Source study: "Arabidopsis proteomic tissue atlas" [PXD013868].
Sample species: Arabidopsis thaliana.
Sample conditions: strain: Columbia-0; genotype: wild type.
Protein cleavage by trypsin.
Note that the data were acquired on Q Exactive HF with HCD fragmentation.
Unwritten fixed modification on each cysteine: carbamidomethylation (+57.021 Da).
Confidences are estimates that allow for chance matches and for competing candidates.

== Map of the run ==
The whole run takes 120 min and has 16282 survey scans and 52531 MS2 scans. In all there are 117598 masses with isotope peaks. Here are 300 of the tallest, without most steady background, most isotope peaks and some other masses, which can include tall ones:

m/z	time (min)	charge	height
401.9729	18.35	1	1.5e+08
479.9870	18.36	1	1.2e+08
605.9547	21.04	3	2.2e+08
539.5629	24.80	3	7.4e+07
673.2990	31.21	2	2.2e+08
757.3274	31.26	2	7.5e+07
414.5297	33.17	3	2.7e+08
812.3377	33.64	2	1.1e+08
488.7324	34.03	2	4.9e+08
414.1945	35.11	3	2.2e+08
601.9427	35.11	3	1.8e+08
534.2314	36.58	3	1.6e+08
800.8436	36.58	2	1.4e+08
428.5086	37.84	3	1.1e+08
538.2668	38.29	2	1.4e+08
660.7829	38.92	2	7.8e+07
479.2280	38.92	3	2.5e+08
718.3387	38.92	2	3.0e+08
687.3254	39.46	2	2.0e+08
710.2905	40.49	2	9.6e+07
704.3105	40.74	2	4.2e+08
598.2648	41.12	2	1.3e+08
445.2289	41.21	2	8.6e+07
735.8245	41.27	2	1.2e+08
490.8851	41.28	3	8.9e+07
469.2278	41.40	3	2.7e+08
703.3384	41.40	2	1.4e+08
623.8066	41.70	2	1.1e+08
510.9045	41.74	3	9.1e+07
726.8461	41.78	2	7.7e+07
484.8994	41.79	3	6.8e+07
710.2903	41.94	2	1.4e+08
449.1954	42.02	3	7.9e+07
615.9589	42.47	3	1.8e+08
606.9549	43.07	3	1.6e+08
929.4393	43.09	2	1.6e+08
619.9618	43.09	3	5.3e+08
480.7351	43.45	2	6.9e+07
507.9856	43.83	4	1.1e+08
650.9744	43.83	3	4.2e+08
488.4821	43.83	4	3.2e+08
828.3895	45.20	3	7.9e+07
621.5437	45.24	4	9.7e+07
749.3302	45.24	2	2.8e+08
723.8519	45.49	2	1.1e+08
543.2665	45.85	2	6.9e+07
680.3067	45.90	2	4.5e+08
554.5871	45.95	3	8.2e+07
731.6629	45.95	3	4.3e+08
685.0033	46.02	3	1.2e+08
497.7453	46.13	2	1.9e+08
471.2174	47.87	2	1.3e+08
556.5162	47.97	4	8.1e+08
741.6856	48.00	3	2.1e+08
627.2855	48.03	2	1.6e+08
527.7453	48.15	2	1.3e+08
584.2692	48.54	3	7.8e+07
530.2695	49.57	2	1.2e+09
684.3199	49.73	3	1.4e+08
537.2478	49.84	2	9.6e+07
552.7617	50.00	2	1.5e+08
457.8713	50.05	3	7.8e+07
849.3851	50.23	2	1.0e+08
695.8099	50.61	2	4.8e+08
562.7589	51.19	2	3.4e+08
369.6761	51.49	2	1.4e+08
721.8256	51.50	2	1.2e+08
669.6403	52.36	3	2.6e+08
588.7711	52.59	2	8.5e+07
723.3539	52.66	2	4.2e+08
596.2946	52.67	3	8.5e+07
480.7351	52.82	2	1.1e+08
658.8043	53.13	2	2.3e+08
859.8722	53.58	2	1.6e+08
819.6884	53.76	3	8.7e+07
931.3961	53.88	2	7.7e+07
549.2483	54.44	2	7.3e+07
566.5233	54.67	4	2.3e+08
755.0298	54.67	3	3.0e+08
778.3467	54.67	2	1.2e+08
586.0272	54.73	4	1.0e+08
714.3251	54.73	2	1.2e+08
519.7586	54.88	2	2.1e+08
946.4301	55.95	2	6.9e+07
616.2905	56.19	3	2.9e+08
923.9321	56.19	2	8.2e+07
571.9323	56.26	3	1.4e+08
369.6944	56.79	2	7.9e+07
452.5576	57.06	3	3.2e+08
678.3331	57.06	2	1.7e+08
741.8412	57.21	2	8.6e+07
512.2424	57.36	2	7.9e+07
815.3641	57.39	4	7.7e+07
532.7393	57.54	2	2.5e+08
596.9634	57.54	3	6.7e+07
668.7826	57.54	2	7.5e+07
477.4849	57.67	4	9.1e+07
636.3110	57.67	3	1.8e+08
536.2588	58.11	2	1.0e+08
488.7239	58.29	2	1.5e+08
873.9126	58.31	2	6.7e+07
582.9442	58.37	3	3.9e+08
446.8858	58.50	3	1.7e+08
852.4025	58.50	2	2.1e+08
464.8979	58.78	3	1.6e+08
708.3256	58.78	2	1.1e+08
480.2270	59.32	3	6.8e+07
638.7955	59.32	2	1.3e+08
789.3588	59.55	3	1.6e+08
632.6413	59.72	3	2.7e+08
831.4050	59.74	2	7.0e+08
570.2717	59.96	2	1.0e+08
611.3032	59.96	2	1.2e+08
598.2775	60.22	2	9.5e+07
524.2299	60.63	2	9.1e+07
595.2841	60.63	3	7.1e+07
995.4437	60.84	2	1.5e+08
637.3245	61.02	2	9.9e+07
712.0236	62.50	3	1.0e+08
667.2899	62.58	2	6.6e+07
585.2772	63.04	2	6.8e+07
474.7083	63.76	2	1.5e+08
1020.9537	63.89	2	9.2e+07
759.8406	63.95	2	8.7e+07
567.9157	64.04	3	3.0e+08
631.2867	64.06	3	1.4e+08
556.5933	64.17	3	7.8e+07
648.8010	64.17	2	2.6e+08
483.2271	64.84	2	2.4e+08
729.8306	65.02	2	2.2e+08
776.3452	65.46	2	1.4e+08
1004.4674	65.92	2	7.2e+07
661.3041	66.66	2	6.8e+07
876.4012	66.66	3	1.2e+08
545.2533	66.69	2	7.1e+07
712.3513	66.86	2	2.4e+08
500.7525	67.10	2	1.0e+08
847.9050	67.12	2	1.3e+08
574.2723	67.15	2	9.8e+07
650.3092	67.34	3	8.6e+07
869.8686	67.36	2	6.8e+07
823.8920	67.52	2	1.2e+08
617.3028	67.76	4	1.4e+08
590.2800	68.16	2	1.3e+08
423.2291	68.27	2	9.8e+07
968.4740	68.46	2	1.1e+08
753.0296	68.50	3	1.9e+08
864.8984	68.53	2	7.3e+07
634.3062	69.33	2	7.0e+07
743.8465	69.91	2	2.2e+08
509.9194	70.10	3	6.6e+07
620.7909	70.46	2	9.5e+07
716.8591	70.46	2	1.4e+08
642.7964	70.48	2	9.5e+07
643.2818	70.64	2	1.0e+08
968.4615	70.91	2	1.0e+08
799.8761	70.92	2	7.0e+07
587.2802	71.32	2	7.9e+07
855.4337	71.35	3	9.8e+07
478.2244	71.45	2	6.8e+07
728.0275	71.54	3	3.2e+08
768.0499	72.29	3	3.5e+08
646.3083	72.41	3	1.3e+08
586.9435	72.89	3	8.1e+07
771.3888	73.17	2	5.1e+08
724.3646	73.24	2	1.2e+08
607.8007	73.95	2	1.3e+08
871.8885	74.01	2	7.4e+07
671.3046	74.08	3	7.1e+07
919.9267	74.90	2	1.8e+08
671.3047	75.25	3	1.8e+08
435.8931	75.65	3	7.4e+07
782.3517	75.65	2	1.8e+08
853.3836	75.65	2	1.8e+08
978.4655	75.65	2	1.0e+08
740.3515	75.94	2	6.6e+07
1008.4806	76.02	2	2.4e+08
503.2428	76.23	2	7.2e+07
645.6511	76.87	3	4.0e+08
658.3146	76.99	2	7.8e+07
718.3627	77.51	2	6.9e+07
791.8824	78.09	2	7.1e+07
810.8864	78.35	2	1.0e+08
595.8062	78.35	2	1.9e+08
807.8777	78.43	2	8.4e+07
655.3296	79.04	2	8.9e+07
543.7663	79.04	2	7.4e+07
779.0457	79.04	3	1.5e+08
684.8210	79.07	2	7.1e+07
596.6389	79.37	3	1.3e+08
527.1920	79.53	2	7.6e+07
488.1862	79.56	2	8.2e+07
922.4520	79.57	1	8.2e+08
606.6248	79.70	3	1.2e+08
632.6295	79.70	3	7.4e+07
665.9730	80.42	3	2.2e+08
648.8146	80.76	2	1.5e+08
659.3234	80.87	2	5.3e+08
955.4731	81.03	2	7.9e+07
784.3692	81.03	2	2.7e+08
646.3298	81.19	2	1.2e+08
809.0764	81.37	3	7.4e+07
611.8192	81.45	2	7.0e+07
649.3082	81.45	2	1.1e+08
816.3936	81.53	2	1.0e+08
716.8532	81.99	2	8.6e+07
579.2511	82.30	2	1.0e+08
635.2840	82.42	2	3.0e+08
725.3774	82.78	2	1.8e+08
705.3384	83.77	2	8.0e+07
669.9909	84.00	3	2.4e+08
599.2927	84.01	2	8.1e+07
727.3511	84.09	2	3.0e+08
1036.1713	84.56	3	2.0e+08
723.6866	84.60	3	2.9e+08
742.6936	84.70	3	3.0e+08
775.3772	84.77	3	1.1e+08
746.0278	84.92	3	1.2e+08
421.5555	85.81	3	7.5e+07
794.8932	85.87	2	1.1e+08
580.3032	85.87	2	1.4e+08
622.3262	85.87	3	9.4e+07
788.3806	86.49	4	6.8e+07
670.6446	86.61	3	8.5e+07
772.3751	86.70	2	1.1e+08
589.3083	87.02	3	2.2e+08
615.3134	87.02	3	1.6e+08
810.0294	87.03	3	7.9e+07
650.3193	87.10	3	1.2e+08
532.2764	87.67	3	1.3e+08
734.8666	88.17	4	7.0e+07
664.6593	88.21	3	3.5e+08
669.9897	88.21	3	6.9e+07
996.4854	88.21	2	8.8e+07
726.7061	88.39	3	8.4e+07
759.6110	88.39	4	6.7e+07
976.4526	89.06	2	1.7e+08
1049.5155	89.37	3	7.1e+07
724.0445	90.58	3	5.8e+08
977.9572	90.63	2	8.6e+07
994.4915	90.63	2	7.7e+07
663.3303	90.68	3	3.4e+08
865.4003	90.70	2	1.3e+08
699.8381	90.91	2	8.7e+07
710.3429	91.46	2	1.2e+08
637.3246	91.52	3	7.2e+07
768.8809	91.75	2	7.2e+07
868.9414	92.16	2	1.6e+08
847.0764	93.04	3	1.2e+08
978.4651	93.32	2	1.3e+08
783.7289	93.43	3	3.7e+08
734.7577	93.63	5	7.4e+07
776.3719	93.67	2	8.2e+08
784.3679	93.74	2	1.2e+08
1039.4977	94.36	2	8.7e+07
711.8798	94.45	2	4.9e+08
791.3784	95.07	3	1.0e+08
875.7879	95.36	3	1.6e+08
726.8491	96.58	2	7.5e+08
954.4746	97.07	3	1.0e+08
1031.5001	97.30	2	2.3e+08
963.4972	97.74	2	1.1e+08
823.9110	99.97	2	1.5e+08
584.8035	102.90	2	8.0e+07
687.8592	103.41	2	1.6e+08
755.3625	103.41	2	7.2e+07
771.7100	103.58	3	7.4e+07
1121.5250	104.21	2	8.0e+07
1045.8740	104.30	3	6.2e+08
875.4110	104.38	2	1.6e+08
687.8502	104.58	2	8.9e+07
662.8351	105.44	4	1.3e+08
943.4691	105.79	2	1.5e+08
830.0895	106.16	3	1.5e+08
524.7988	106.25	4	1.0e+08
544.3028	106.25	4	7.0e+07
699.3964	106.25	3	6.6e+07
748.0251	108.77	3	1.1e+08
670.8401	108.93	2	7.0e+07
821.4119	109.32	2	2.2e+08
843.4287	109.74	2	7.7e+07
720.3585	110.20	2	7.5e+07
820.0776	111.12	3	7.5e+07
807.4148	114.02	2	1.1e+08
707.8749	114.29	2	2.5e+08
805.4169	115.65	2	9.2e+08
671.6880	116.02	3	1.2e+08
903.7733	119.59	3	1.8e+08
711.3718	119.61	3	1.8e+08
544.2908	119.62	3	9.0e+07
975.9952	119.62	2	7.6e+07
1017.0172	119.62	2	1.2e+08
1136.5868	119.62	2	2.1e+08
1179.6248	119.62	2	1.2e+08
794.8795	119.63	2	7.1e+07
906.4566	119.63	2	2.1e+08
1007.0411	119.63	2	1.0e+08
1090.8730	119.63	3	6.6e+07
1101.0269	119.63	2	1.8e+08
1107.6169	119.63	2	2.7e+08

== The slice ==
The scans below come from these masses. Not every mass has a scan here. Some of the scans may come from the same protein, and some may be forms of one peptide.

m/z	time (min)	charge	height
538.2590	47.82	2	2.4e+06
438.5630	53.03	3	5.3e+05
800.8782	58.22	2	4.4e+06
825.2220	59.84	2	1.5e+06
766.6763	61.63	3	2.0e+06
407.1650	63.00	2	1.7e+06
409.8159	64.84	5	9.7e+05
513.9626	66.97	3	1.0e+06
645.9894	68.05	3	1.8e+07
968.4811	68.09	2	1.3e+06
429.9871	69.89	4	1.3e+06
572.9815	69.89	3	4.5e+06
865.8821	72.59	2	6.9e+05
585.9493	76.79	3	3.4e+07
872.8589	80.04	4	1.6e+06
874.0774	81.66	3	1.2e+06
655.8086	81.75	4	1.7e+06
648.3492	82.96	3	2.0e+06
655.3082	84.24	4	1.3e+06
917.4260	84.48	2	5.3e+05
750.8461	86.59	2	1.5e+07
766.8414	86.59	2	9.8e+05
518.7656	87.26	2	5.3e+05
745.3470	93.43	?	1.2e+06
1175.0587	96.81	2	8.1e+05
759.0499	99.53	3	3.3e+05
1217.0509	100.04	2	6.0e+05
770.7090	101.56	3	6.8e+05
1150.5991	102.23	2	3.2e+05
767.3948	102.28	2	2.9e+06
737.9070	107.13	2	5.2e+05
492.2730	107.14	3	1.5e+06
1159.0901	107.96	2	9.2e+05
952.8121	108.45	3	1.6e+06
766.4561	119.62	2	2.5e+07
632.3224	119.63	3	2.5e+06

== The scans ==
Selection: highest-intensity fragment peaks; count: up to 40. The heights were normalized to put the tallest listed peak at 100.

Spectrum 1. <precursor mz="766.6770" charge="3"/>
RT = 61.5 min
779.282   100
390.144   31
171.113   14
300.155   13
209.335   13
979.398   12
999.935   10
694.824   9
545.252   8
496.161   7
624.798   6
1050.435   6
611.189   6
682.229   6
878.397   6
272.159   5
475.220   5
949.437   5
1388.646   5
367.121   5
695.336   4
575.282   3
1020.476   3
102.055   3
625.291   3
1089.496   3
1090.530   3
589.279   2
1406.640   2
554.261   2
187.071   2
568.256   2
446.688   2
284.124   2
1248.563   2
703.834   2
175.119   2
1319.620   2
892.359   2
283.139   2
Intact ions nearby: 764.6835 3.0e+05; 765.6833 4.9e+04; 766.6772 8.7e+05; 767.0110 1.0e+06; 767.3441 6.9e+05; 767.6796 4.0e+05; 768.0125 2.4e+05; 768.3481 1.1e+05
Matched peaks:
175.12	y1 +R
979.40	y7
1050.44	y8 +A
102.06	Imm-E
Likeliest peptide: RLDDLDTSMSLACEEWAER picked at isotope +1
Certainty: unlikely, 15%
Also possible: R(+0.98)LDDLDTSMSLACEEWAER, unlikely, 10%

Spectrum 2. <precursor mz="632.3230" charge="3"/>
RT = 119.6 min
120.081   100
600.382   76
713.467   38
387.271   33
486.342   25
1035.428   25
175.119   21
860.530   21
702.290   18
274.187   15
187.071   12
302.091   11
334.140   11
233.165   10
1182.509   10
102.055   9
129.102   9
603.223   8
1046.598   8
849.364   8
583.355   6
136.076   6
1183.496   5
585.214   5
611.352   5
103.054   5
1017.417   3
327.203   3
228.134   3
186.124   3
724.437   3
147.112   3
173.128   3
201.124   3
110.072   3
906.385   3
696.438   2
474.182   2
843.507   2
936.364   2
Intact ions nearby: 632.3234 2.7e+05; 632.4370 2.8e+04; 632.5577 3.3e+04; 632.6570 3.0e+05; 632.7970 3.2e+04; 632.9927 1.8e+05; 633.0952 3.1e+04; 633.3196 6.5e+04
Matched peaks:
175.12	y1 +R
274.19	y2 +V
387.27	y3 +L
486.34	y4 +V
600.38	y5 +N
713.47	y6 +L
860.53	y7 +F
1046.60	y9 +GE
474.18	b4
603.22	b5 +E
702.29	b6 +V
849.36	b7 +F
906.39	b8 +G
1035.43	b9 +E
583.36	y5-NH3
696.44	y6-NH3
843.51	y7-NH3
585.21	b5-H2O
1017.42	b9-H2O
187.07	int GE
228.13	int LN
327.20	int LNV
334.14	int FGE
102.06	Imm-E
120.08	Imm-F
Likeliest peptide: DDDKEVFGEFLNVLVR
Certainty: confident, 99%

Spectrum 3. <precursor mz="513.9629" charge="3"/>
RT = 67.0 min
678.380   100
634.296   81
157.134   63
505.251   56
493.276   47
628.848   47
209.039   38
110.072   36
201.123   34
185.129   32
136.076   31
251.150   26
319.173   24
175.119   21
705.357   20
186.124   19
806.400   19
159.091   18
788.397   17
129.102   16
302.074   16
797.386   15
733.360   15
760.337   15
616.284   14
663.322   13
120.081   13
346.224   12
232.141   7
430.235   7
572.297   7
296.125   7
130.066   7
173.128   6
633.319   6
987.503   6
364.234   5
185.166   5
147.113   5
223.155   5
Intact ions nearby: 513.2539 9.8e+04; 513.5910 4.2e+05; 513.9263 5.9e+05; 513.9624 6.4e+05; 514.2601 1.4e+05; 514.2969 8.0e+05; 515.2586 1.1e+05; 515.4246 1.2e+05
Matched peaks:
175.12	y1 +R
663.32	y5
987.50	y8 +PVQ
628.85	y10²⁺ +IR
678.38	y11²⁺ +V
185.13	b2 +AL
157.13	a2
159.09	Imm-W
Likeliest peptide: ALVIRPVQQWSSR
Certainty: confident, 99%
Another precursor seems to contribute: HLLEPDTVEWSGR [z=3] - y2 232.14, b2 251.15, y3 319.17, b3 364.23, b4 493.28, y4 505.25, y5 634.30, b6 705.36, y6 733.36, b7 806.40

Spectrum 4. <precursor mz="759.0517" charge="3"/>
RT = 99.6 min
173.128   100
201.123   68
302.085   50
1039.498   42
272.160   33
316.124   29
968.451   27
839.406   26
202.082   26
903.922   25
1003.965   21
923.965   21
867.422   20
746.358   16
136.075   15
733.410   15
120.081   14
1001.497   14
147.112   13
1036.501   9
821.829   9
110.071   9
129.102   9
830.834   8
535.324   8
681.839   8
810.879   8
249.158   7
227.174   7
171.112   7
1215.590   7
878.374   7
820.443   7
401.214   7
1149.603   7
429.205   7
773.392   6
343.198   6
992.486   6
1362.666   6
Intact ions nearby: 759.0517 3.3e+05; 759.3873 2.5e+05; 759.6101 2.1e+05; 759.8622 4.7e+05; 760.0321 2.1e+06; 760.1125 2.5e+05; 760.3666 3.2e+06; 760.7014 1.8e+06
Matched peaks:
147.11	y1 +K
535.32	y5
820.44	y8 +VAD
810.88	y15²⁺
867.42	y16²⁺ +L
923.97	y17²⁺ +L
202.08	b2 +SN
316.12	b3 +N
429.21	b4 +I
129.10	y1-H2O
201.12	y2-NH3
839.41	b8-H2O
401.21	a4
110.07	Imm-H
120.08	Imm-F
Likeliest peptide: SNNILLDSNFEAHVADFGLAK
Certainty: probable, 90%
Another precursor seems to contribute: SLAAEESVEFDVEVDNSGRPK [z=3] - b3 272.16, b4 343.20, y9 1001.50, y11 1215.59, y12 1362.67

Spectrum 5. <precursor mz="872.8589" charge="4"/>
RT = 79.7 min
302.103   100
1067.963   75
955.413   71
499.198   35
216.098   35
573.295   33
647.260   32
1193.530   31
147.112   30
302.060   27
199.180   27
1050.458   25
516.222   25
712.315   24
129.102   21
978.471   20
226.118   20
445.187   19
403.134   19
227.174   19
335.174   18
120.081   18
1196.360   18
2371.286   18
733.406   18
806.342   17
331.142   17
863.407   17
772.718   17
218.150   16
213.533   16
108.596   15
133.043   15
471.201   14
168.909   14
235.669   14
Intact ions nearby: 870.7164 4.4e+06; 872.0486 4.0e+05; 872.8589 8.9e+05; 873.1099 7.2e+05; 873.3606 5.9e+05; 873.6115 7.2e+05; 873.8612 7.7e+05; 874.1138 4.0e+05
Matched peaks:
147.11	y1 +K
335.17	y3 +GM
1193.53	y11
955.41	y17²⁺
1067.96	y19²⁺ +PQ
712.32	y19³⁺
331.14	b3 +IGC
445.19	b4 +N
516.22	b5 +A
647.26	b6 +M
129.10	y1-H2O
499.20	b5-NH3
216.10	int ASG
226.12	int PQ
120.08	Imm-F
133.04	Imm-C(cam)
Likeliest peptide: IGCNAMFTDDDNPQGSCQFHASGPFFHDGMK
Certainty: probable, 90%

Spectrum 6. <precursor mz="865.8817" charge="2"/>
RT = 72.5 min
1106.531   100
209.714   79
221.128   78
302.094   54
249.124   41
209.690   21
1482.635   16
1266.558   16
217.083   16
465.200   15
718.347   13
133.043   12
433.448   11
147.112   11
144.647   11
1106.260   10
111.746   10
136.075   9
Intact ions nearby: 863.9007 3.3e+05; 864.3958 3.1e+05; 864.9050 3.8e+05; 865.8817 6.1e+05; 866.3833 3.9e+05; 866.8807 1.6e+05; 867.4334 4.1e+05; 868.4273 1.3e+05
Matched peaks:
147.11	y1 +K
1106.53	y10
1266.56	y11 +C
1482.64	y13 +SE
249.12	b2 +TF
465.20	b4 +SE
221.13	a2
217.08	int SE
133.04	Imm-C(cam)
Likeliest peptide: TFSECPEDASFDVVK
Certainty: probable, 90%

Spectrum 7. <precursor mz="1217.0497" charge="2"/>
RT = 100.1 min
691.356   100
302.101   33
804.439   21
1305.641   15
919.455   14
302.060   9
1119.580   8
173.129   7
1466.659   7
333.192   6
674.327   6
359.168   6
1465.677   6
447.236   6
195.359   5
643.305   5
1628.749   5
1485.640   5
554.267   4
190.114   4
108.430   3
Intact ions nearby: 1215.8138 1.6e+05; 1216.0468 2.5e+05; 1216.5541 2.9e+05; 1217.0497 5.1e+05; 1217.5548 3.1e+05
Matched peaks:
333.19	y2 +WK
447.24	y3 +N
691.36	y5 +PF
804.44	y6 +L
919.46	y7 +D
1119.58	y9 +SI
1305.64	y11 +GE
1465.68	y12 +C
1628.75	y13 +Y
674.33	y5-NH3
173.13	a2
359.17	int PFN
Likeliest peptide: SLSNNTADYCGESIDLPFNWK picked at isotope +2
Certainty: probable, 85%

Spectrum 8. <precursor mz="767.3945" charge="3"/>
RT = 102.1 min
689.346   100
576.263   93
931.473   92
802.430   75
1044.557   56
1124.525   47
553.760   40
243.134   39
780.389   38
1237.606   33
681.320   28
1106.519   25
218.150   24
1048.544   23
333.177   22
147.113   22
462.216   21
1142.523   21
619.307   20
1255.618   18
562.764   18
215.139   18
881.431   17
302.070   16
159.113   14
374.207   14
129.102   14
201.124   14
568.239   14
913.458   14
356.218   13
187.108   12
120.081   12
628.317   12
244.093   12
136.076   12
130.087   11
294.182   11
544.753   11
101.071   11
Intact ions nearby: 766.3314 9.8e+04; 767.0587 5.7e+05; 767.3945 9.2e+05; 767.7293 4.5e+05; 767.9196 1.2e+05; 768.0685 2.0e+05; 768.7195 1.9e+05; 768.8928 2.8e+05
Matched peaks:
147.11	y1 +K
218.15	y2 +A
333.18	y3 +D
462.22	y4 +E
576.26	y5 +N
689.35	y6 +L
802.43	y7 +I
931.47	y8 +E
1044.56	y9 +L
187.11	b2 +SV
568.24	b5 +EDH
681.32	b6 +I
780.39	b7 +V
881.43	b8 +T
1142.52	b11 +SSS
1255.62	b12 +L
628.32	b12²⁺
129.10	y1-H2O
130.09	y1-NH3
201.12	y2-NH3
913.46	y8-H2O
1124.53	b11-H2O
562.76	b11-H2O²⁺
1237.61	b12-H2O
619.31	b12-H2O²⁺
159.11	a2
215.14	int LE-CO
243.13	int LE
244.09	int NE
356.22	int LLE
Likeliest peptide: SVEDHIVTSSSLLEILNEDAK picked at isotope +1
Certainty: confident, 99%

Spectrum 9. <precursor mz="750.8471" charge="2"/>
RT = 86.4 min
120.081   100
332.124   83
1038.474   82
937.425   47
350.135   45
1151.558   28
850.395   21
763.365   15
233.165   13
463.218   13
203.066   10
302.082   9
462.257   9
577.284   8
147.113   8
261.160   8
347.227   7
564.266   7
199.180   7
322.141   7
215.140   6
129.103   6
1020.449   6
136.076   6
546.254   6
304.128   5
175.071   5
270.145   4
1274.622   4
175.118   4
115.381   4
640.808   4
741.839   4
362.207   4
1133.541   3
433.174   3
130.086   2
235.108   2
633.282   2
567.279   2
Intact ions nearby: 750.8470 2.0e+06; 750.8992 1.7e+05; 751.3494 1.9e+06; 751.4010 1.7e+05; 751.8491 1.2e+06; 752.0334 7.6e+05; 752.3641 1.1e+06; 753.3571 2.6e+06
Matched peaks:
147.11	y1 +K
347.23	y3 +TV
462.26	y4 +D
577.28	y5 +D
763.37	y6 +W
850.40	y7 +S
937.43	y8 +S
1038.47	y9 +T
1151.56	y10 +L
203.07	b2 +DS
350.14	b3 +F
463.22	b4 +L
564.27	b5 +T
129.10	y1-H2O
130.09	y1-NH3
1133.54	y10-H2O
567.28	y10-H2O²⁺
640.81	y11-H2O²⁺
332.12	b3-H2O
546.25	b5-H2O
633.28	b6-H2O
175.07	a2
322.14	a3
741.84	precursor-H2O²⁺
215.14	int LT
233.17	int FL-CO
235.11	int SF
261.16	int FL
362.21	int FLT
120.08	Imm-F
Likeliest peptide: DSFLTSSWDDTVK
Certainty: confident, 99%

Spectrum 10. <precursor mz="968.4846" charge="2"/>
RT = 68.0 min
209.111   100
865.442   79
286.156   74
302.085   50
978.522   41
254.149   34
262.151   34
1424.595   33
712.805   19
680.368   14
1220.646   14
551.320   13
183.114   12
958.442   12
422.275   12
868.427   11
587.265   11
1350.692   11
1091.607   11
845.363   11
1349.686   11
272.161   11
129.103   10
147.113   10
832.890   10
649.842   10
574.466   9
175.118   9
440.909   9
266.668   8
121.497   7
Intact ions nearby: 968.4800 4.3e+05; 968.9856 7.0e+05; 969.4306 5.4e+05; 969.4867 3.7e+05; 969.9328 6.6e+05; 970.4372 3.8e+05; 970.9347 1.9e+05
Matched peaks:
147.11	y1 +K
422.28	y3 +FK
551.32	y4 +E
680.37	y5 +E
865.44	y7 +GQ
978.52	y8 +L
1091.61	y9 +I
1220.65	y10 +E
1349.69	y11 +E
832.89	y14²⁺ +ADE
868.43	y15²⁺ +A
272.16	b3 +VTA
587.27	b6 +ADE
845.36	b8 +EE
958.44	b9 +I
129.10	y1-H2O
183.11	b2-H2O
254.15	b3-H2O
1350.69	y11 M+1
Likeliest peptide: VTAADEEEILGQEEFKK
Certainty: confident, 99%

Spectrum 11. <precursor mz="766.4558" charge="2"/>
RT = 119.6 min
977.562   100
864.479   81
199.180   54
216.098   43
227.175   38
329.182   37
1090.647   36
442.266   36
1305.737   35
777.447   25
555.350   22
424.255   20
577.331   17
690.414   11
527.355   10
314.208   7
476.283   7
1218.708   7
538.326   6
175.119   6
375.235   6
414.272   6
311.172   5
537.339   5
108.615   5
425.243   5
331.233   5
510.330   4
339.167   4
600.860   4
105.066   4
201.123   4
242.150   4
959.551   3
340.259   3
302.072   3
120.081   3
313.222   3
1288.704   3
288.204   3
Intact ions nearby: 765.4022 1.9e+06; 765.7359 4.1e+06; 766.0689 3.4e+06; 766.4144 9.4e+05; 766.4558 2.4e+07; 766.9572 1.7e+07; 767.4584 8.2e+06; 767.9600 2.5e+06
Matched peaks:
175.12	y1 +R
288.20	y2 +L
375.24	y3 +S
476.28	y4 +T
577.33	y5 +T
690.41	y6 +L
777.45	y7 +S
864.48	y8 +S
977.56	y9 +I
1090.65	y10 +I
1218.71	y11 +Q
1305.74	y12 +S
227.18	b2 +LI
314.21	b3 +S
442.27	b4 +Q
555.35	b5 +I
959.55	y9-H2O
1288.70	y12-NH3
424.26	b4-H2O
425.24	b4-NH3
537.34	b5-H2O
538.33	b5-NH3
199.18	a2
414.27	a4
527.36	a5
201.12	int IS
216.10	int SQ
242.15	int QI
311.17	int ISQ-H2O
329.18	int ISQ
Likeliest peptide: LISQIISSLTTSLR
Certainty: confident, 99%

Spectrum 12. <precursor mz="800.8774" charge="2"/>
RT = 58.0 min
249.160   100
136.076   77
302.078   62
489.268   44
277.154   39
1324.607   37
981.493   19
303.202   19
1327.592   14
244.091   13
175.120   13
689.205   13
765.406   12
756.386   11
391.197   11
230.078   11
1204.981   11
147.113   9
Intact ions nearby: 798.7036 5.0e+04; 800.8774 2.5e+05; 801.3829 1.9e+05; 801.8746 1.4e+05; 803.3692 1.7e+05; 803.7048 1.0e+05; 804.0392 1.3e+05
Matched peaks:
147.11	y1 +K
303.20	y3 +GV
489.27	y5 +GE
765.41	y7 +YI
981.49	y9 +SE
1324.61	y12 +NDN
277.15	b2 +YL
391.20	b3 +N
249.16	a2
230.08	int ND
244.09	int GEG
136.08	Imm-Y
Likeliest peptide: YLNDNSEYIGEGVK
Certainty: confident, 99%

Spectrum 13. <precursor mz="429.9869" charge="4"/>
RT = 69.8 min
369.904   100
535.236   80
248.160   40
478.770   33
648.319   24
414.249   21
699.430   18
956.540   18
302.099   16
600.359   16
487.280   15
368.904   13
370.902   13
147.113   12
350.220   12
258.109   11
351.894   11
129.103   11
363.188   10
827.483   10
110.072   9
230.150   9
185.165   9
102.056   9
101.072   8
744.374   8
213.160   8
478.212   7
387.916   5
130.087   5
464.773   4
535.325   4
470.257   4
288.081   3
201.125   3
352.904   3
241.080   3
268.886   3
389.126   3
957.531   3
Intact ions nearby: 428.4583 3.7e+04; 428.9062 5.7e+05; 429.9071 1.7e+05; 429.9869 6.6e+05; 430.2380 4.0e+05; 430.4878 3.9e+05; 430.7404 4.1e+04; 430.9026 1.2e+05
Matched peaks:
147.11	y1 +K
248.16	y2 +T
363.19	y3 +D
478.21	y4 +D
535.24	y5 +G
648.32	y6 +L
213.16	b2 +IV
350.22	b3 +H
487.28	b4 +H
600.36	b5 +I
699.43	b6 +V
827.48	b7 +Q
414.25	b7²⁺
956.54	b8 +E
478.77	b8²⁺
129.10	y1-H2O
130.09	y1-NH3
230.15	y2-H2O
744.37	y7-NH3
470.26	b8-NH3²⁺
185.17	a2
258.11	int QE
288.08	int GDD
101.07	Imm-Q
102.06	Imm-E
110.07	Imm-H
Likeliest peptide: IVHHIVQELLGDDTK
Certainty: confident, 99%

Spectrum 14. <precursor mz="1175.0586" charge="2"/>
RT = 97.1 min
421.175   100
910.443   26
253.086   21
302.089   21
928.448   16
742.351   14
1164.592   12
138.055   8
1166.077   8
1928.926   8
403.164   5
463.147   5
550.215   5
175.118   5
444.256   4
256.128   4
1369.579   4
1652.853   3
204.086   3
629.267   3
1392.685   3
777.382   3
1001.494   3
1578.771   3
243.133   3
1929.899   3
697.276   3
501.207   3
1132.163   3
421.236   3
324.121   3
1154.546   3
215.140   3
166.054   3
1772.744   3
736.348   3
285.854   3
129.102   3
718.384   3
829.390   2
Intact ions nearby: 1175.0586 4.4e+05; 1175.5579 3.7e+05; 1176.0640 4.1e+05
Matched peaks:
166.05	y1 +M(+15.99)
253.09	y2 +S
324.12	y3 +A
421.18	y4 +P
550.22	y5 +E
697.28	y6 +F
501.21	b4
629.27	b5 +Q
742.35	b6 +L
829.39	b7 +S
928.45	b8 +V
1154.55	b10 +PE
777.38	b14²⁺
1928.93	b17 +VFE
403.16	y4-H2O
910.44	b8-H2O
215.14	int IT
243.13	int EI
256.13	int PAS
Likeliest peptide: AYHEQLSVPEITNAVFEPASM(+15.99)
Certainty: confident, 99%

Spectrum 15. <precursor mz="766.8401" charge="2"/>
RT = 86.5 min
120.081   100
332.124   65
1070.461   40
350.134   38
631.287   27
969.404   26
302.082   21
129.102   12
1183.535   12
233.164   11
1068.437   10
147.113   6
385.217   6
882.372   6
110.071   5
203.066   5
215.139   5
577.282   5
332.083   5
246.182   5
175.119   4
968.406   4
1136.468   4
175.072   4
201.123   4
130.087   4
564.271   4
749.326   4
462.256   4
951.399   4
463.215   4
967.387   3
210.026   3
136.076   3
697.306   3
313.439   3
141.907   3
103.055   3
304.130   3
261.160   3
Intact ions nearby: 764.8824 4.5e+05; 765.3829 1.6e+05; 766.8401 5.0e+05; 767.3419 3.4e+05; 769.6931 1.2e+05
Against scan 9, the neutral mass is about 31.99 Da heavier. Shared peaks include that scan's b2, b3, b4, b5, y1, y4 and y5. Moved by the same mass: scan 9's y7 to 882.37, y8 to 969.40, y9 to 1070.46, y10 to 1183.54.
Matched peaks:
147.11	y1 +K
246.18	y2 +V
462.26	y4 +DT
577.28	y5 +D
882.37	y7 +SW(+31.99)
969.40	y8 +S
1070.46	y9 +T
1183.54	y10 +L
203.07	b2 +DS
350.13	b3 +F
463.22	b4 +L
564.27	b5 +T
129.10	y1-H2O
130.09	y1-NH3
951.40	y8-H2O
332.12	b3-H2O
175.07	a2
201.12	int TV
215.14	int LT
233.16	int FL-CO
261.16	int FL
120.08	Imm-F
Likeliest peptide: DSFLTSSW(+31.99)DDTVK
Certainty: probable, 85%

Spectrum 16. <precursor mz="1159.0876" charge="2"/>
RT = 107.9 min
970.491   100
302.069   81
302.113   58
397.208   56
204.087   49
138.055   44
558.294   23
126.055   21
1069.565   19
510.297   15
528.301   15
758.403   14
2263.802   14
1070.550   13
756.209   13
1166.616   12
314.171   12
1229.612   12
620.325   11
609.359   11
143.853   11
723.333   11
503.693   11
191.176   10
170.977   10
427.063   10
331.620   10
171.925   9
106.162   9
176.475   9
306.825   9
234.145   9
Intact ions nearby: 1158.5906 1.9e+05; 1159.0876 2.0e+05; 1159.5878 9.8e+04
Matched peaks:
558.29	y4
758.40	y6 +TV
970.49	y8 +PD
1069.57	y9 +V
314.17	b3 +EAL
528.30	b5 +TL
397.21	b4-H2O
510.30	b5-H2O
609.36	b6-H2O
1229.61	b11-H2O
723.33	int PDTVFY
Likeliest peptide: EALTLVETENFVPDTVFYTK picked at isotope +1
Certainty: probable, 90%

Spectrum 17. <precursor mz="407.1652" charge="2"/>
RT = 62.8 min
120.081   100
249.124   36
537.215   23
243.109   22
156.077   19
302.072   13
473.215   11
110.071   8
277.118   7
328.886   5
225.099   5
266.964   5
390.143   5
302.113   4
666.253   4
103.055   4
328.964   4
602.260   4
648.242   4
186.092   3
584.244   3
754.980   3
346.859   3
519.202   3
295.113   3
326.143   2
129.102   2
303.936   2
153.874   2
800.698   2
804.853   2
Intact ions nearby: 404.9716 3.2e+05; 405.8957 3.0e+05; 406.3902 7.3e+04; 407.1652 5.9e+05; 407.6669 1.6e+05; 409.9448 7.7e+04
Matched peaks: no ion series assigned
Likeliest peptide: unidentified

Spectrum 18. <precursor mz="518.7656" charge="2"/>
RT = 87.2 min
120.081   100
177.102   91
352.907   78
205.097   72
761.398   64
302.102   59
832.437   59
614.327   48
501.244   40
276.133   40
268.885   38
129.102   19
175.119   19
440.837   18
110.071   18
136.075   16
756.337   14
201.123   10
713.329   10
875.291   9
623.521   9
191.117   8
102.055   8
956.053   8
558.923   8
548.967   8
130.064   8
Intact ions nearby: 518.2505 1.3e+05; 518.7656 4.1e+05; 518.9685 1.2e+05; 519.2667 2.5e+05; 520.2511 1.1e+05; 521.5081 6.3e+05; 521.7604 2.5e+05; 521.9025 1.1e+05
Matched peaks:
175.12	y1 +R
501.24	y3 +YY
614.33	y4 +I
761.40	y5 +F
832.44	y6 +A
205.10	b2 +GF
276.13	b3 +A
177.10	a2
120.08	Imm-F
136.08	Imm-Y
Likeliest peptide: GFAFIYYR
Certainty: confident, 99%

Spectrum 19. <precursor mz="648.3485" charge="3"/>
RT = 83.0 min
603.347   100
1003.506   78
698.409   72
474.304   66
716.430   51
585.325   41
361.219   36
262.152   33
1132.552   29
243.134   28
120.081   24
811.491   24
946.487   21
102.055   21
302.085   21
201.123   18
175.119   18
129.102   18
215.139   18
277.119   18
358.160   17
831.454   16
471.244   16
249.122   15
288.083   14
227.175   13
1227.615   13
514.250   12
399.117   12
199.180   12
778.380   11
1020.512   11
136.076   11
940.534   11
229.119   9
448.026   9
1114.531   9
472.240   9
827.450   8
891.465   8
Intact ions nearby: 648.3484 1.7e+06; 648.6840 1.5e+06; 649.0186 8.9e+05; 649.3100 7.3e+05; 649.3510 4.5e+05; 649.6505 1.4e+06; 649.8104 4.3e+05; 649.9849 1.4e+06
Matched peaks:
175.12	y1 +R
262.15	y2 +S
361.22	y3 +V
474.30	y4 +L
603.35	y5 +E
716.43	y6 +I
831.45	y7 +D
946.49	y8 +N(+0.98)
1003.51	y9 +G
1132.55	y10 +E
472.24	b4
585.33	b5 +I
698.41	b6 +I
811.49	b7 +L
940.53	b8 +E
1227.62	b11 +GN(+0.98)D
1114.53	y10-H2O
199.18	int II-CO
201.12	int DI-CO
215.14	int EI-CO
227.18	int II
229.12	int DI
243.13	int EI
288.08	int GN(+0.98)D
358.16	int DEI
471.24	int DEII
102.06	Imm-E
Likeliest peptide: VKDEIILEGN(+0.98)DIELVSR
Certainty: confident, 98%

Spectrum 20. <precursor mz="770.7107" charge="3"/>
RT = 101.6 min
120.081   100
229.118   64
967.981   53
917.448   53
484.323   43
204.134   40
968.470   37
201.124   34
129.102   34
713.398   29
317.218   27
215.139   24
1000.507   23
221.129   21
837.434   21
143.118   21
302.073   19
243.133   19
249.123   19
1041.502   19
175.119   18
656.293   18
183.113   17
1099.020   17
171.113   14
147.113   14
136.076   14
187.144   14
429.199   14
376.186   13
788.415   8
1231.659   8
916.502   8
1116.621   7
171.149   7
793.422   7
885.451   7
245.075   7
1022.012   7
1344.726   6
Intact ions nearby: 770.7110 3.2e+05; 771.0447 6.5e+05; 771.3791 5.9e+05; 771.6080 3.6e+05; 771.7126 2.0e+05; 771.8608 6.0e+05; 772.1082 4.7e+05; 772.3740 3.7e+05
Matched peaks:
147.11	y1 +K
204.13	y2 +G
317.22	y3 +I
788.42	y7
916.50	y8 +K
1116.62	y10 +SL
1231.66	y11 +D
1344.73	y12 +L
837.43	y15²⁺ +DDV
917.45	y16²⁺ +C
967.98	y17²⁺ +T
1041.50	y18²⁺ +F
1099.02	y19²⁺ +D
229.12	b2 +LD
376.19	b3 +F
129.10	y1-H2O
713.40	y13-H2O²⁺
201.12	a2
143.12	int IG-CO
171.11	int IG
221.13	int FT-CO
245.08	int ED
249.12	int FT
120.08	Imm-F
Likeliest peptide: LDFTCDDVLDSLKEDNIIGK
Certainty: confident, 99%

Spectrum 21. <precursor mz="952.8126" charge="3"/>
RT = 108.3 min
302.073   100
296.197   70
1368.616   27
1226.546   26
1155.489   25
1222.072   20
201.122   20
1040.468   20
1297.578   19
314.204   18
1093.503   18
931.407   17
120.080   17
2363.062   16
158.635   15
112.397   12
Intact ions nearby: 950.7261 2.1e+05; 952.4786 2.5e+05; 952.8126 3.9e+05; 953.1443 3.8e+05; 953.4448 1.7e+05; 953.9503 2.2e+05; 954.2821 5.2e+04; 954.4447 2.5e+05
Matched peaks:
1040.47	y10
1155.49	y11 +D
1226.55	y12 +A
1297.58	y13 +A
1368.62	y14 +A
1093.50	y22²⁺
1222.07	y25²⁺ +GTV
201.12	b2 +LS
314.20	b3 +L
296.20	b3-H2O
120.08	Imm-F
Likeliest peptide: LSLVGTVAFDQALTAAAADGGEAADDHLR picked at isotope +1
Certainty: probable, 90%

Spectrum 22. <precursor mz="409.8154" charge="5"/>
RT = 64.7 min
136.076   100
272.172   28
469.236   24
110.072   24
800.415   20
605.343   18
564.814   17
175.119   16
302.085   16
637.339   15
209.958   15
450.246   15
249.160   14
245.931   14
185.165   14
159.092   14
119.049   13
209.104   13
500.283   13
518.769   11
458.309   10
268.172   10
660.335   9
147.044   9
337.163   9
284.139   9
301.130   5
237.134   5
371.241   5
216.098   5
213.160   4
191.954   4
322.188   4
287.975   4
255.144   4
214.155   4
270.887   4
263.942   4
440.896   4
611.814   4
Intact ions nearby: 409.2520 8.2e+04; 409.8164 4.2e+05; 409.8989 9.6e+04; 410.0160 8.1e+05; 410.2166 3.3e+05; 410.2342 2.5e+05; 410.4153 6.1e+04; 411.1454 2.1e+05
Matched peaks:
175.12	y1 +R
272.17	y2 +P
371.24	y3 +V
500.28	y4 +E
637.34	y5 +H
800.42	y6 +Y
469.24	y7²⁺ +H
518.77	y8²⁺ +V
611.81	y9²⁺ +W
660.34	y10²⁺ +P
255.14	y2-NH3
249.16	a2
209.10	int AH
237.13	int VH
284.14	int PW
301.13	int HY
322.19	int LAH
337.16	int AHQ
450.25	int LAHQ
110.07	Imm-H
136.08	Imm-Y
159.09	Imm-W
Likeliest peptide: YLAHQLPWVHYHEVPR
Certainty: confident, 99%

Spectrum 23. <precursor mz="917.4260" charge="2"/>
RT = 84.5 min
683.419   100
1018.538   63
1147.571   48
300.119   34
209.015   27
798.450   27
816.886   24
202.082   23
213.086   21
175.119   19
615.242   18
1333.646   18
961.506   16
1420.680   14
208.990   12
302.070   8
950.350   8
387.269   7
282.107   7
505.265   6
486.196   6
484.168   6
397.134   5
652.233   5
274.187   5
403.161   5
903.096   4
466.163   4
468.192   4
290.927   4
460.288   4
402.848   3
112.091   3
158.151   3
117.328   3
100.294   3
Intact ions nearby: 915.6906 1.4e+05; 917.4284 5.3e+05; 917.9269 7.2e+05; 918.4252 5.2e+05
Matched peaks:
175.12	y1 +R
274.19	y2 +V
387.27	y3 +L
683.42	y6 +PAQ
798.45	y7 +D
961.51	y8 +Y
1018.54	y9 +G
1147.57	y10 +E
1333.65	y11 +W
1420.68	y12 +S
816.89	y14²⁺ +PD
202.08	b2 +SN
282.11	b3-NH3
397.13	b4-NH3
484.17	b5-NH3
213.09	int PD
300.12	int PDS
403.16	int SWE
486.20	int PDSW
615.24	int PDSWE
Likeliest peptide: SNPDSWEGYDPAQLVR
Certainty: confident, 99%

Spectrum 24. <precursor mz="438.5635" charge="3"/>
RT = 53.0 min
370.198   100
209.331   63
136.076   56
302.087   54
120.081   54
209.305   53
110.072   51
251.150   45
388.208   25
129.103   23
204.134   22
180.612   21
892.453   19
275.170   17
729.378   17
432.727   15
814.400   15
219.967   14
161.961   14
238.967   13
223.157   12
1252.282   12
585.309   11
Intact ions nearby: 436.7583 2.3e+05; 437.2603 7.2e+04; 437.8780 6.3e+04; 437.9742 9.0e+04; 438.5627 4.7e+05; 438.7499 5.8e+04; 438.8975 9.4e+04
Matched peaks:
204.13	y2 +GK
275.17	y3 +A
585.31	y5 +YF
251.15	b2 +HL
388.21	b3 +H
729.38	b7
129.10	y1-H2O
370.20	b3-H2O
223.16	a2
110.07	Imm-H
120.08	Imm-F
136.08	Imm-Y
Likeliest peptide: HLHLGGNYFAGK
Certainty: confident, 99%

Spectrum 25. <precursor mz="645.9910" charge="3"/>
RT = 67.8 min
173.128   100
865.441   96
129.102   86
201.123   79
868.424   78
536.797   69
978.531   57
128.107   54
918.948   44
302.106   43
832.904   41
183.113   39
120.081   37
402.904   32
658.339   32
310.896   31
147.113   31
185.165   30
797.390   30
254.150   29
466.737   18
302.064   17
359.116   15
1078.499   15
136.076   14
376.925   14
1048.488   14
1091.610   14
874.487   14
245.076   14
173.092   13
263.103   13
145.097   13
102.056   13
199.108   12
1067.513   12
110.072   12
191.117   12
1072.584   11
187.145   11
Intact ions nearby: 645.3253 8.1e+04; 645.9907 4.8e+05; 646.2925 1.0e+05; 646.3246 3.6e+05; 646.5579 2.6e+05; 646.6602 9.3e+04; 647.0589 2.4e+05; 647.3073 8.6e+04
Same neutral mass as scan 10, at another charge and at about the same time. The peaks in common include scan 10's y1, y7, y8, y9, y14²⁺ and y15²⁺.
Matched peaks:
147.11	y1 +K
865.44	y7
978.53	y8 +L
1091.61	y9 +I
797.39	y13²⁺
832.90	y14²⁺ +A
868.42	y15²⁺ +A
918.95	y16²⁺ +T
201.12	b2 +VT
129.10	y1-H2O
183.11	b2-H2O
254.15	b3-H2O
173.13	a2
145.10	int TA-CO
173.09	int TA
245.08	int DE
102.06	Imm-E
120.08	Imm-F
Likeliest peptide: VTAADEEEILGQEEFKK
Certainty: confident, 99%

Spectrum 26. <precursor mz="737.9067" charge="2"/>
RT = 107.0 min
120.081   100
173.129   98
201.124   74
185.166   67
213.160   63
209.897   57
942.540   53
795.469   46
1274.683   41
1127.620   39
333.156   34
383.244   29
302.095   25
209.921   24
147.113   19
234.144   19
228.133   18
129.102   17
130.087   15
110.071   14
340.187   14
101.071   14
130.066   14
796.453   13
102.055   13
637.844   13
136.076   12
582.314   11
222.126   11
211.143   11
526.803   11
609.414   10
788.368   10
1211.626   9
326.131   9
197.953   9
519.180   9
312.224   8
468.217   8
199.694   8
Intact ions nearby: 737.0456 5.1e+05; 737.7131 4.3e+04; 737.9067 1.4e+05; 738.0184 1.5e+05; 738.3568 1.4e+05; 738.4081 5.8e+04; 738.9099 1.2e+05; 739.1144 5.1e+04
Matched peaks:
147.11	y1 +K
383.24	y3 +HV
609.41	y5 +LL
795.47	y7 +GE
942.54	y8 +F
1127.62	y10 +GQ
1274.68	y11 +F
637.84	y11²⁺
201.12	b2 +SI
129.10	y1-H2O
130.09	y1-NH3
526.80	y9-H2O²⁺
1211.63	b11-H2O
173.13	a2
333.16	int FGQ
101.07	Imm-Q
102.06	Imm-E
110.07	Imm-H
120.08	Imm-F
Likeliest peptide: SIFGQFGELLHVK
Certainty: confident, 99%

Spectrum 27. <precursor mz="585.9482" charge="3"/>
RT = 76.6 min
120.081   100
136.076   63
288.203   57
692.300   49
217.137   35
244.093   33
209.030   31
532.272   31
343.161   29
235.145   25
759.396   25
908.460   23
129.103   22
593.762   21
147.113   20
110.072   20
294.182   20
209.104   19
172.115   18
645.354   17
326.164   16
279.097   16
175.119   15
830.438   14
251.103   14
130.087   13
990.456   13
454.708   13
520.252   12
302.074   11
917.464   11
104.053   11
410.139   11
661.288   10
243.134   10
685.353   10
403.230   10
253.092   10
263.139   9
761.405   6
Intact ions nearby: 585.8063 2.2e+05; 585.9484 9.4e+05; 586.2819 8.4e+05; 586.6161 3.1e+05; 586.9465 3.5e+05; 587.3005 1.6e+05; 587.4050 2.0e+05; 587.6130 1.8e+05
Matched peaks:
175.12	y1 +R
288.20	y2 +I
403.23	y3 +D
532.27	y4 +E
645.35	y5 +I
759.40	y6 +N
830.44	y7 +A
917.46	y8 +S
209.10	b2 +HA
520.25	b5 +PDV
692.30	b7 +GD
243.13	int IE
110.07	Imm-H
120.08	Imm-F
Likeliest peptide: HAPDVGDFSANIEDIR
Certainty: confident, 99%

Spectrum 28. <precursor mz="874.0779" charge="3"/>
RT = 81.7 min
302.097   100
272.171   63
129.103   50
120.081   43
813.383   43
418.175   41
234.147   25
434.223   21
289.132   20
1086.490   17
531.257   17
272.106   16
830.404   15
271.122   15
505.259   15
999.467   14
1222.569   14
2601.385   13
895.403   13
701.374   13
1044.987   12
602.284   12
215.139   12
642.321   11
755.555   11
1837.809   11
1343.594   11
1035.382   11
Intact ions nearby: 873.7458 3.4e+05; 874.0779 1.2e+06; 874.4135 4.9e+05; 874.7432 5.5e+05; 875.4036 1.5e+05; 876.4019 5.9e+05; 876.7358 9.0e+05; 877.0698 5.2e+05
Matched peaks:
234.15	y2 +SK
434.22	y4 +AE
505.26	y5 +A
642.32	y6 +H
813.38	y8 +GN
999.47	y9 +W
1086.49	y10 +S
1343.59	y12 +EQ
895.40	y16²⁺
1044.99	y19²⁺ +AVE
289.13	b2 +CK
418.18	b3 +E
531.26	b4 +I
701.37	b6 +AV
830.40	b7 +E
129.10	y1-H2O
271.12	b2-H2O
272.11	b2-NH3
120.08	Imm-F
Likeliest peptide: CKEIAVELFGEEQSWGNHAAESK picked at isotope +1
Certainty: confident, 99%

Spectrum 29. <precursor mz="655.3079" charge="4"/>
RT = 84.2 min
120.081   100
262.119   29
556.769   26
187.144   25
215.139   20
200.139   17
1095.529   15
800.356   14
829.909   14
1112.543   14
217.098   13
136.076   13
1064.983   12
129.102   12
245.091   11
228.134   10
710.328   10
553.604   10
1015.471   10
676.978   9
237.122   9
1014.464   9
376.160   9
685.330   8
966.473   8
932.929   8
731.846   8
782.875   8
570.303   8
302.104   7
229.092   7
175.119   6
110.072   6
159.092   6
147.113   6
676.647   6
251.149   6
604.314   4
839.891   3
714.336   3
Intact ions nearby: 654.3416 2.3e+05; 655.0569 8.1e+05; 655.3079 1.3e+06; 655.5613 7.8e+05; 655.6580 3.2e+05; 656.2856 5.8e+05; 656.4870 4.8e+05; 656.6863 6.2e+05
Matched peaks:
175.12	y1 +R
570.30	y4 +TFF
685.33	y5 +D
800.36	y6 +D
1015.47	y8 +SK
1112.54	y9 +P
556.77	y9²⁺
714.34	y12²⁺ +DSL
782.88	y13²⁺ +H
839.89	y14²⁺ +N
932.93	y15²⁺ +W
1014.46	y16²⁺ +Y
676.65	y16³⁺
1064.98	y17²⁺ +T
710.33	y17³⁺
262.12	b2 +FN
376.16	b3 +N
604.31	y10-H2O²⁺
245.09	b2-NH3
187.14	int LT-CO
200.14	int NL-CO
215.14	int LT
228.13	int NL
229.09	int NN
110.07	Imm-H
120.08	Imm-F
136.08	Imm-Y
159.09	Imm-W
676.98	y16³⁺ M+1
Likeliest peptide: FNNLTYWNHDSLPSKDDTFFR picked at isotope +1
Certainty: probable, 90%

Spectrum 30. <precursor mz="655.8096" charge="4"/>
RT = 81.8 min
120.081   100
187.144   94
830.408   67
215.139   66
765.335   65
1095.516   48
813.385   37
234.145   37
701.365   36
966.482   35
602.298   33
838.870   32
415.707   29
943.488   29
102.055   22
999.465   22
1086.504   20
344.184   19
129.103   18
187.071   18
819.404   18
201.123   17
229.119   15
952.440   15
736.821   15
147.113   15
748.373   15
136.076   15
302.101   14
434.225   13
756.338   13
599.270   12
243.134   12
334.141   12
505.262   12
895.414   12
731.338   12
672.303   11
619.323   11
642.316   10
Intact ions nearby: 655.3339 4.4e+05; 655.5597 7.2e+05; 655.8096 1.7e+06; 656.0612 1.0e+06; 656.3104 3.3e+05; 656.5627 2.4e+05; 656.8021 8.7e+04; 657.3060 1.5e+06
Matched peaks:
147.11	y1 +K
234.15	y2 +S
434.23	y4 +AE
505.26	y5 +A
642.32	y6 +H
813.39	y8 +GN
999.47	y9 +W
1086.50	y10 +S
672.30	y12²⁺ +EQ
736.82	y13²⁺ +E
765.34	y14²⁺ +G
838.87	y15²⁺ +F
895.41	y16²⁺ +L
602.30	b5
701.37	b6 +V
830.41	b7 +E
415.71	b7²⁺
943.49	b8 +L
129.10	y1-H2O
599.27	y11-NH3²⁺
187.07	int GE
201.12	int VE-CO
215.14	int EI-CO
229.12	int VE
243.13	int EI
334.14	int FGE
102.06	Imm-E
120.08	Imm-F
Likeliest peptide: CKEIAVELFGEEQSWGNHAAESK picked at isotope +1
Certainty: confident, 99%

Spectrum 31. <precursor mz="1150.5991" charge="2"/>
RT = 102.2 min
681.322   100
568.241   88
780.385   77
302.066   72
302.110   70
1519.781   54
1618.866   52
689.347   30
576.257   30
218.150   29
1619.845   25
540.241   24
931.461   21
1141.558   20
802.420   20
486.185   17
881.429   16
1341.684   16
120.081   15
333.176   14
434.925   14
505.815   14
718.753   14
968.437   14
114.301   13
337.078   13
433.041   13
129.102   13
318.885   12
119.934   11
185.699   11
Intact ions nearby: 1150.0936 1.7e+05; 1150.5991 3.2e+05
Matched peaks:
218.15	y2 +AK
333.18	y3 +D
576.26	y5 +NE
689.35	y6 +L
802.42	y7 +I
931.46	y8 +E
1519.78	y14
1618.87	y15 +V
568.24	b5
681.32	b6 +I
780.39	b7 +V
881.43	b8 +T
129.10	y1-H2O
540.24	a5
1141.56	precursor-NH3²⁺
Likeliest peptide: SVEDHIVTSSSLLEILNEDAK picked at isotope +1
Certainty: probable, 90%

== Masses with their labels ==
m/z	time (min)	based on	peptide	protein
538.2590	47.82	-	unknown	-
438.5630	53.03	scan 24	HLHLGGNYFAGK	BAM1
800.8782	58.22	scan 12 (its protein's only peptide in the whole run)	YLNDNSEYIGEGVK	MBD2 (rests on one peptide)
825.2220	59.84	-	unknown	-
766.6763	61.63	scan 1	RLDDLDTSMSLACEEWAER picked at isotope +1 (only a guess)	MAIL1, if the peptide is right
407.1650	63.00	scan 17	unknown	-
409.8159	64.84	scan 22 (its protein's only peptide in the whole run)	YLAHQLPWVHYHEVPR	hypothetical protein (A0A7G2E788) (rests on one peptide)
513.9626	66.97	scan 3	ALVIRPVQQWSSR	NUP98A
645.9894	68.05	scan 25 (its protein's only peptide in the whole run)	VTAADEEEILGQEEFKK	hypothetical protein (A0A178W2N0) (rests on one peptide)
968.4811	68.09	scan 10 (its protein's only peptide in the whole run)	VTAADEEEILGQEEFKK	hypothetical protein (A0A178W2N0) (rests on one peptide)
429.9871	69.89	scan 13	IVHHIVQELLGDDTK	EIF(ISO)4G2
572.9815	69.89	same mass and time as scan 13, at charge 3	IVHHIVQELLGDDTK	EIF(ISO)4G2
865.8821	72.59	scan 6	TFSECPEDASFDVVK	MAIL1
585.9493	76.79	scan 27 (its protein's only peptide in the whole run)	HAPDVGDFSANIEDIR	Uncharacterized protein T24C20_80 (Q9STR8) (rests on one peptide)
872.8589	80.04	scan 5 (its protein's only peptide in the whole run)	IGCNAMFTDDDNPQGSCQFHASGPFFHDGMK	RAR1 (rests on one peptide)
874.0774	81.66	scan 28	CKEIAVELFGEEQSWGNHAAESK picked at isotope +1	EIF(ISO)4G2
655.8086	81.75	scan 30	CKEIAVELFGEEQSWGNHAAESK picked at isotope +1	EIF(ISO)4G2
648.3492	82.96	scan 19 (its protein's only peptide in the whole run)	VKDEIILEGN(+0.98)DIELVSR	RPL9D (rests on one peptide)
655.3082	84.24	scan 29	FNNLTYWNHDSLPSKDDTFFR picked at isotope +1	-
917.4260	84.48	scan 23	SNPDSWEGYDPAQLVR	FPA
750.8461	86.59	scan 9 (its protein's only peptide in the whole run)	DSFLTSSWDDTVK	PEX7 (rests on one peptide)
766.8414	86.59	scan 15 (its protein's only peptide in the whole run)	DSFLTSSW(+31.99)DDTVK	PEX7 (rests on one peptide)
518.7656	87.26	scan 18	GFAFIYYR	FPA
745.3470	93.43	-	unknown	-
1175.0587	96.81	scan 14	AYHEQLSVPEITNAVFEPASM(+15.99)	TUBA5
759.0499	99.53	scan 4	SNNILLDSNFEAHVADFGLAK	BAM1 (or a close relative)
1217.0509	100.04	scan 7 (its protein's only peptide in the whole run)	SLSNNTADYCGESIDLPFNWK picked at isotope +2	LCAT4 (rests on one peptide)
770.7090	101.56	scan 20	LDFTCDDVLDSLKEDNIIGK	BAM1 (or a close relative)
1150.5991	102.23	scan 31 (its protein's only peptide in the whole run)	SVEDHIVTSSSLLEILNEDAK picked at isotope +1	ANU10 (rests on one peptide)
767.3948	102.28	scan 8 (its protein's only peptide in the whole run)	SVEDHIVTSSSLLEILNEDAK picked at isotope +1	ANU10 (rests on one peptide)
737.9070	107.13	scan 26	SIFGQFGELLHVK	RBP45A
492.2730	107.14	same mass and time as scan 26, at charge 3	SIFGQFGELLHVK	RBP45A
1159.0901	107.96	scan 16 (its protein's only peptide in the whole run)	EALTLVETENFVPDTVFYTK picked at isotope +1	At1g06710 (rests on one peptide)
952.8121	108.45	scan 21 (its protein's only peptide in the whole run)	LSLVGTVAFDQALTAAAADGGEAADDHLR picked at isotope +1	ANU10 (rests on one peptide)
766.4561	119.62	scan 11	LISQIISSLTTSLR	TUBA5
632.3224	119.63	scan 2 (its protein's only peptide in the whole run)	DDDKEVFGEFLNVLVR	At1g06710 (rests on one peptide)

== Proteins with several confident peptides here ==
- Scans 2 and 16: 2 peptides of Pentatricopeptide repeat-containing protein At1g06710, mitochondrial (At1g06710, Q9M9X9). These scans cover residues 193-208 and 288-307 of its 987 residues.
- Scans 4, 20 and 24: 3 peptides of Leucine-rich repeat receptor-like serine/threonine-protein kinase BAM1 (BAM1, O49545). These scans cover residues 170-181, 683-702 and 823-843 of its 1003 residues. 2 of the peptides could also come from a close relative.
- Scans 8, 21 and 31: 2 peptides of Deneddylase (ANU10, Q84TH8). These scans cover residues 74-102 and 505-525 of its 614 residues.
- Scans 11 and 14: 2 peptides of Tubulin alpha-5 chain (TUBA5, B9DHQ0). These scans cover residues 230-243 and 281-301 of its 450 residues.
- Scans 13, 28 and 30: 2 peptides of Eukaryotic translation initiation factor isoform 4G-2 (EIF(ISO)4G2, O82233). These scans cover residues 81-103 and 320-334 of its 747 residues.
- Scans 18 and 23: 2 peptides of Flowering time control protein FPA (FPA, Q8LPQ9). These scans cover residues 54-61 and 382-397 of its 901 residues.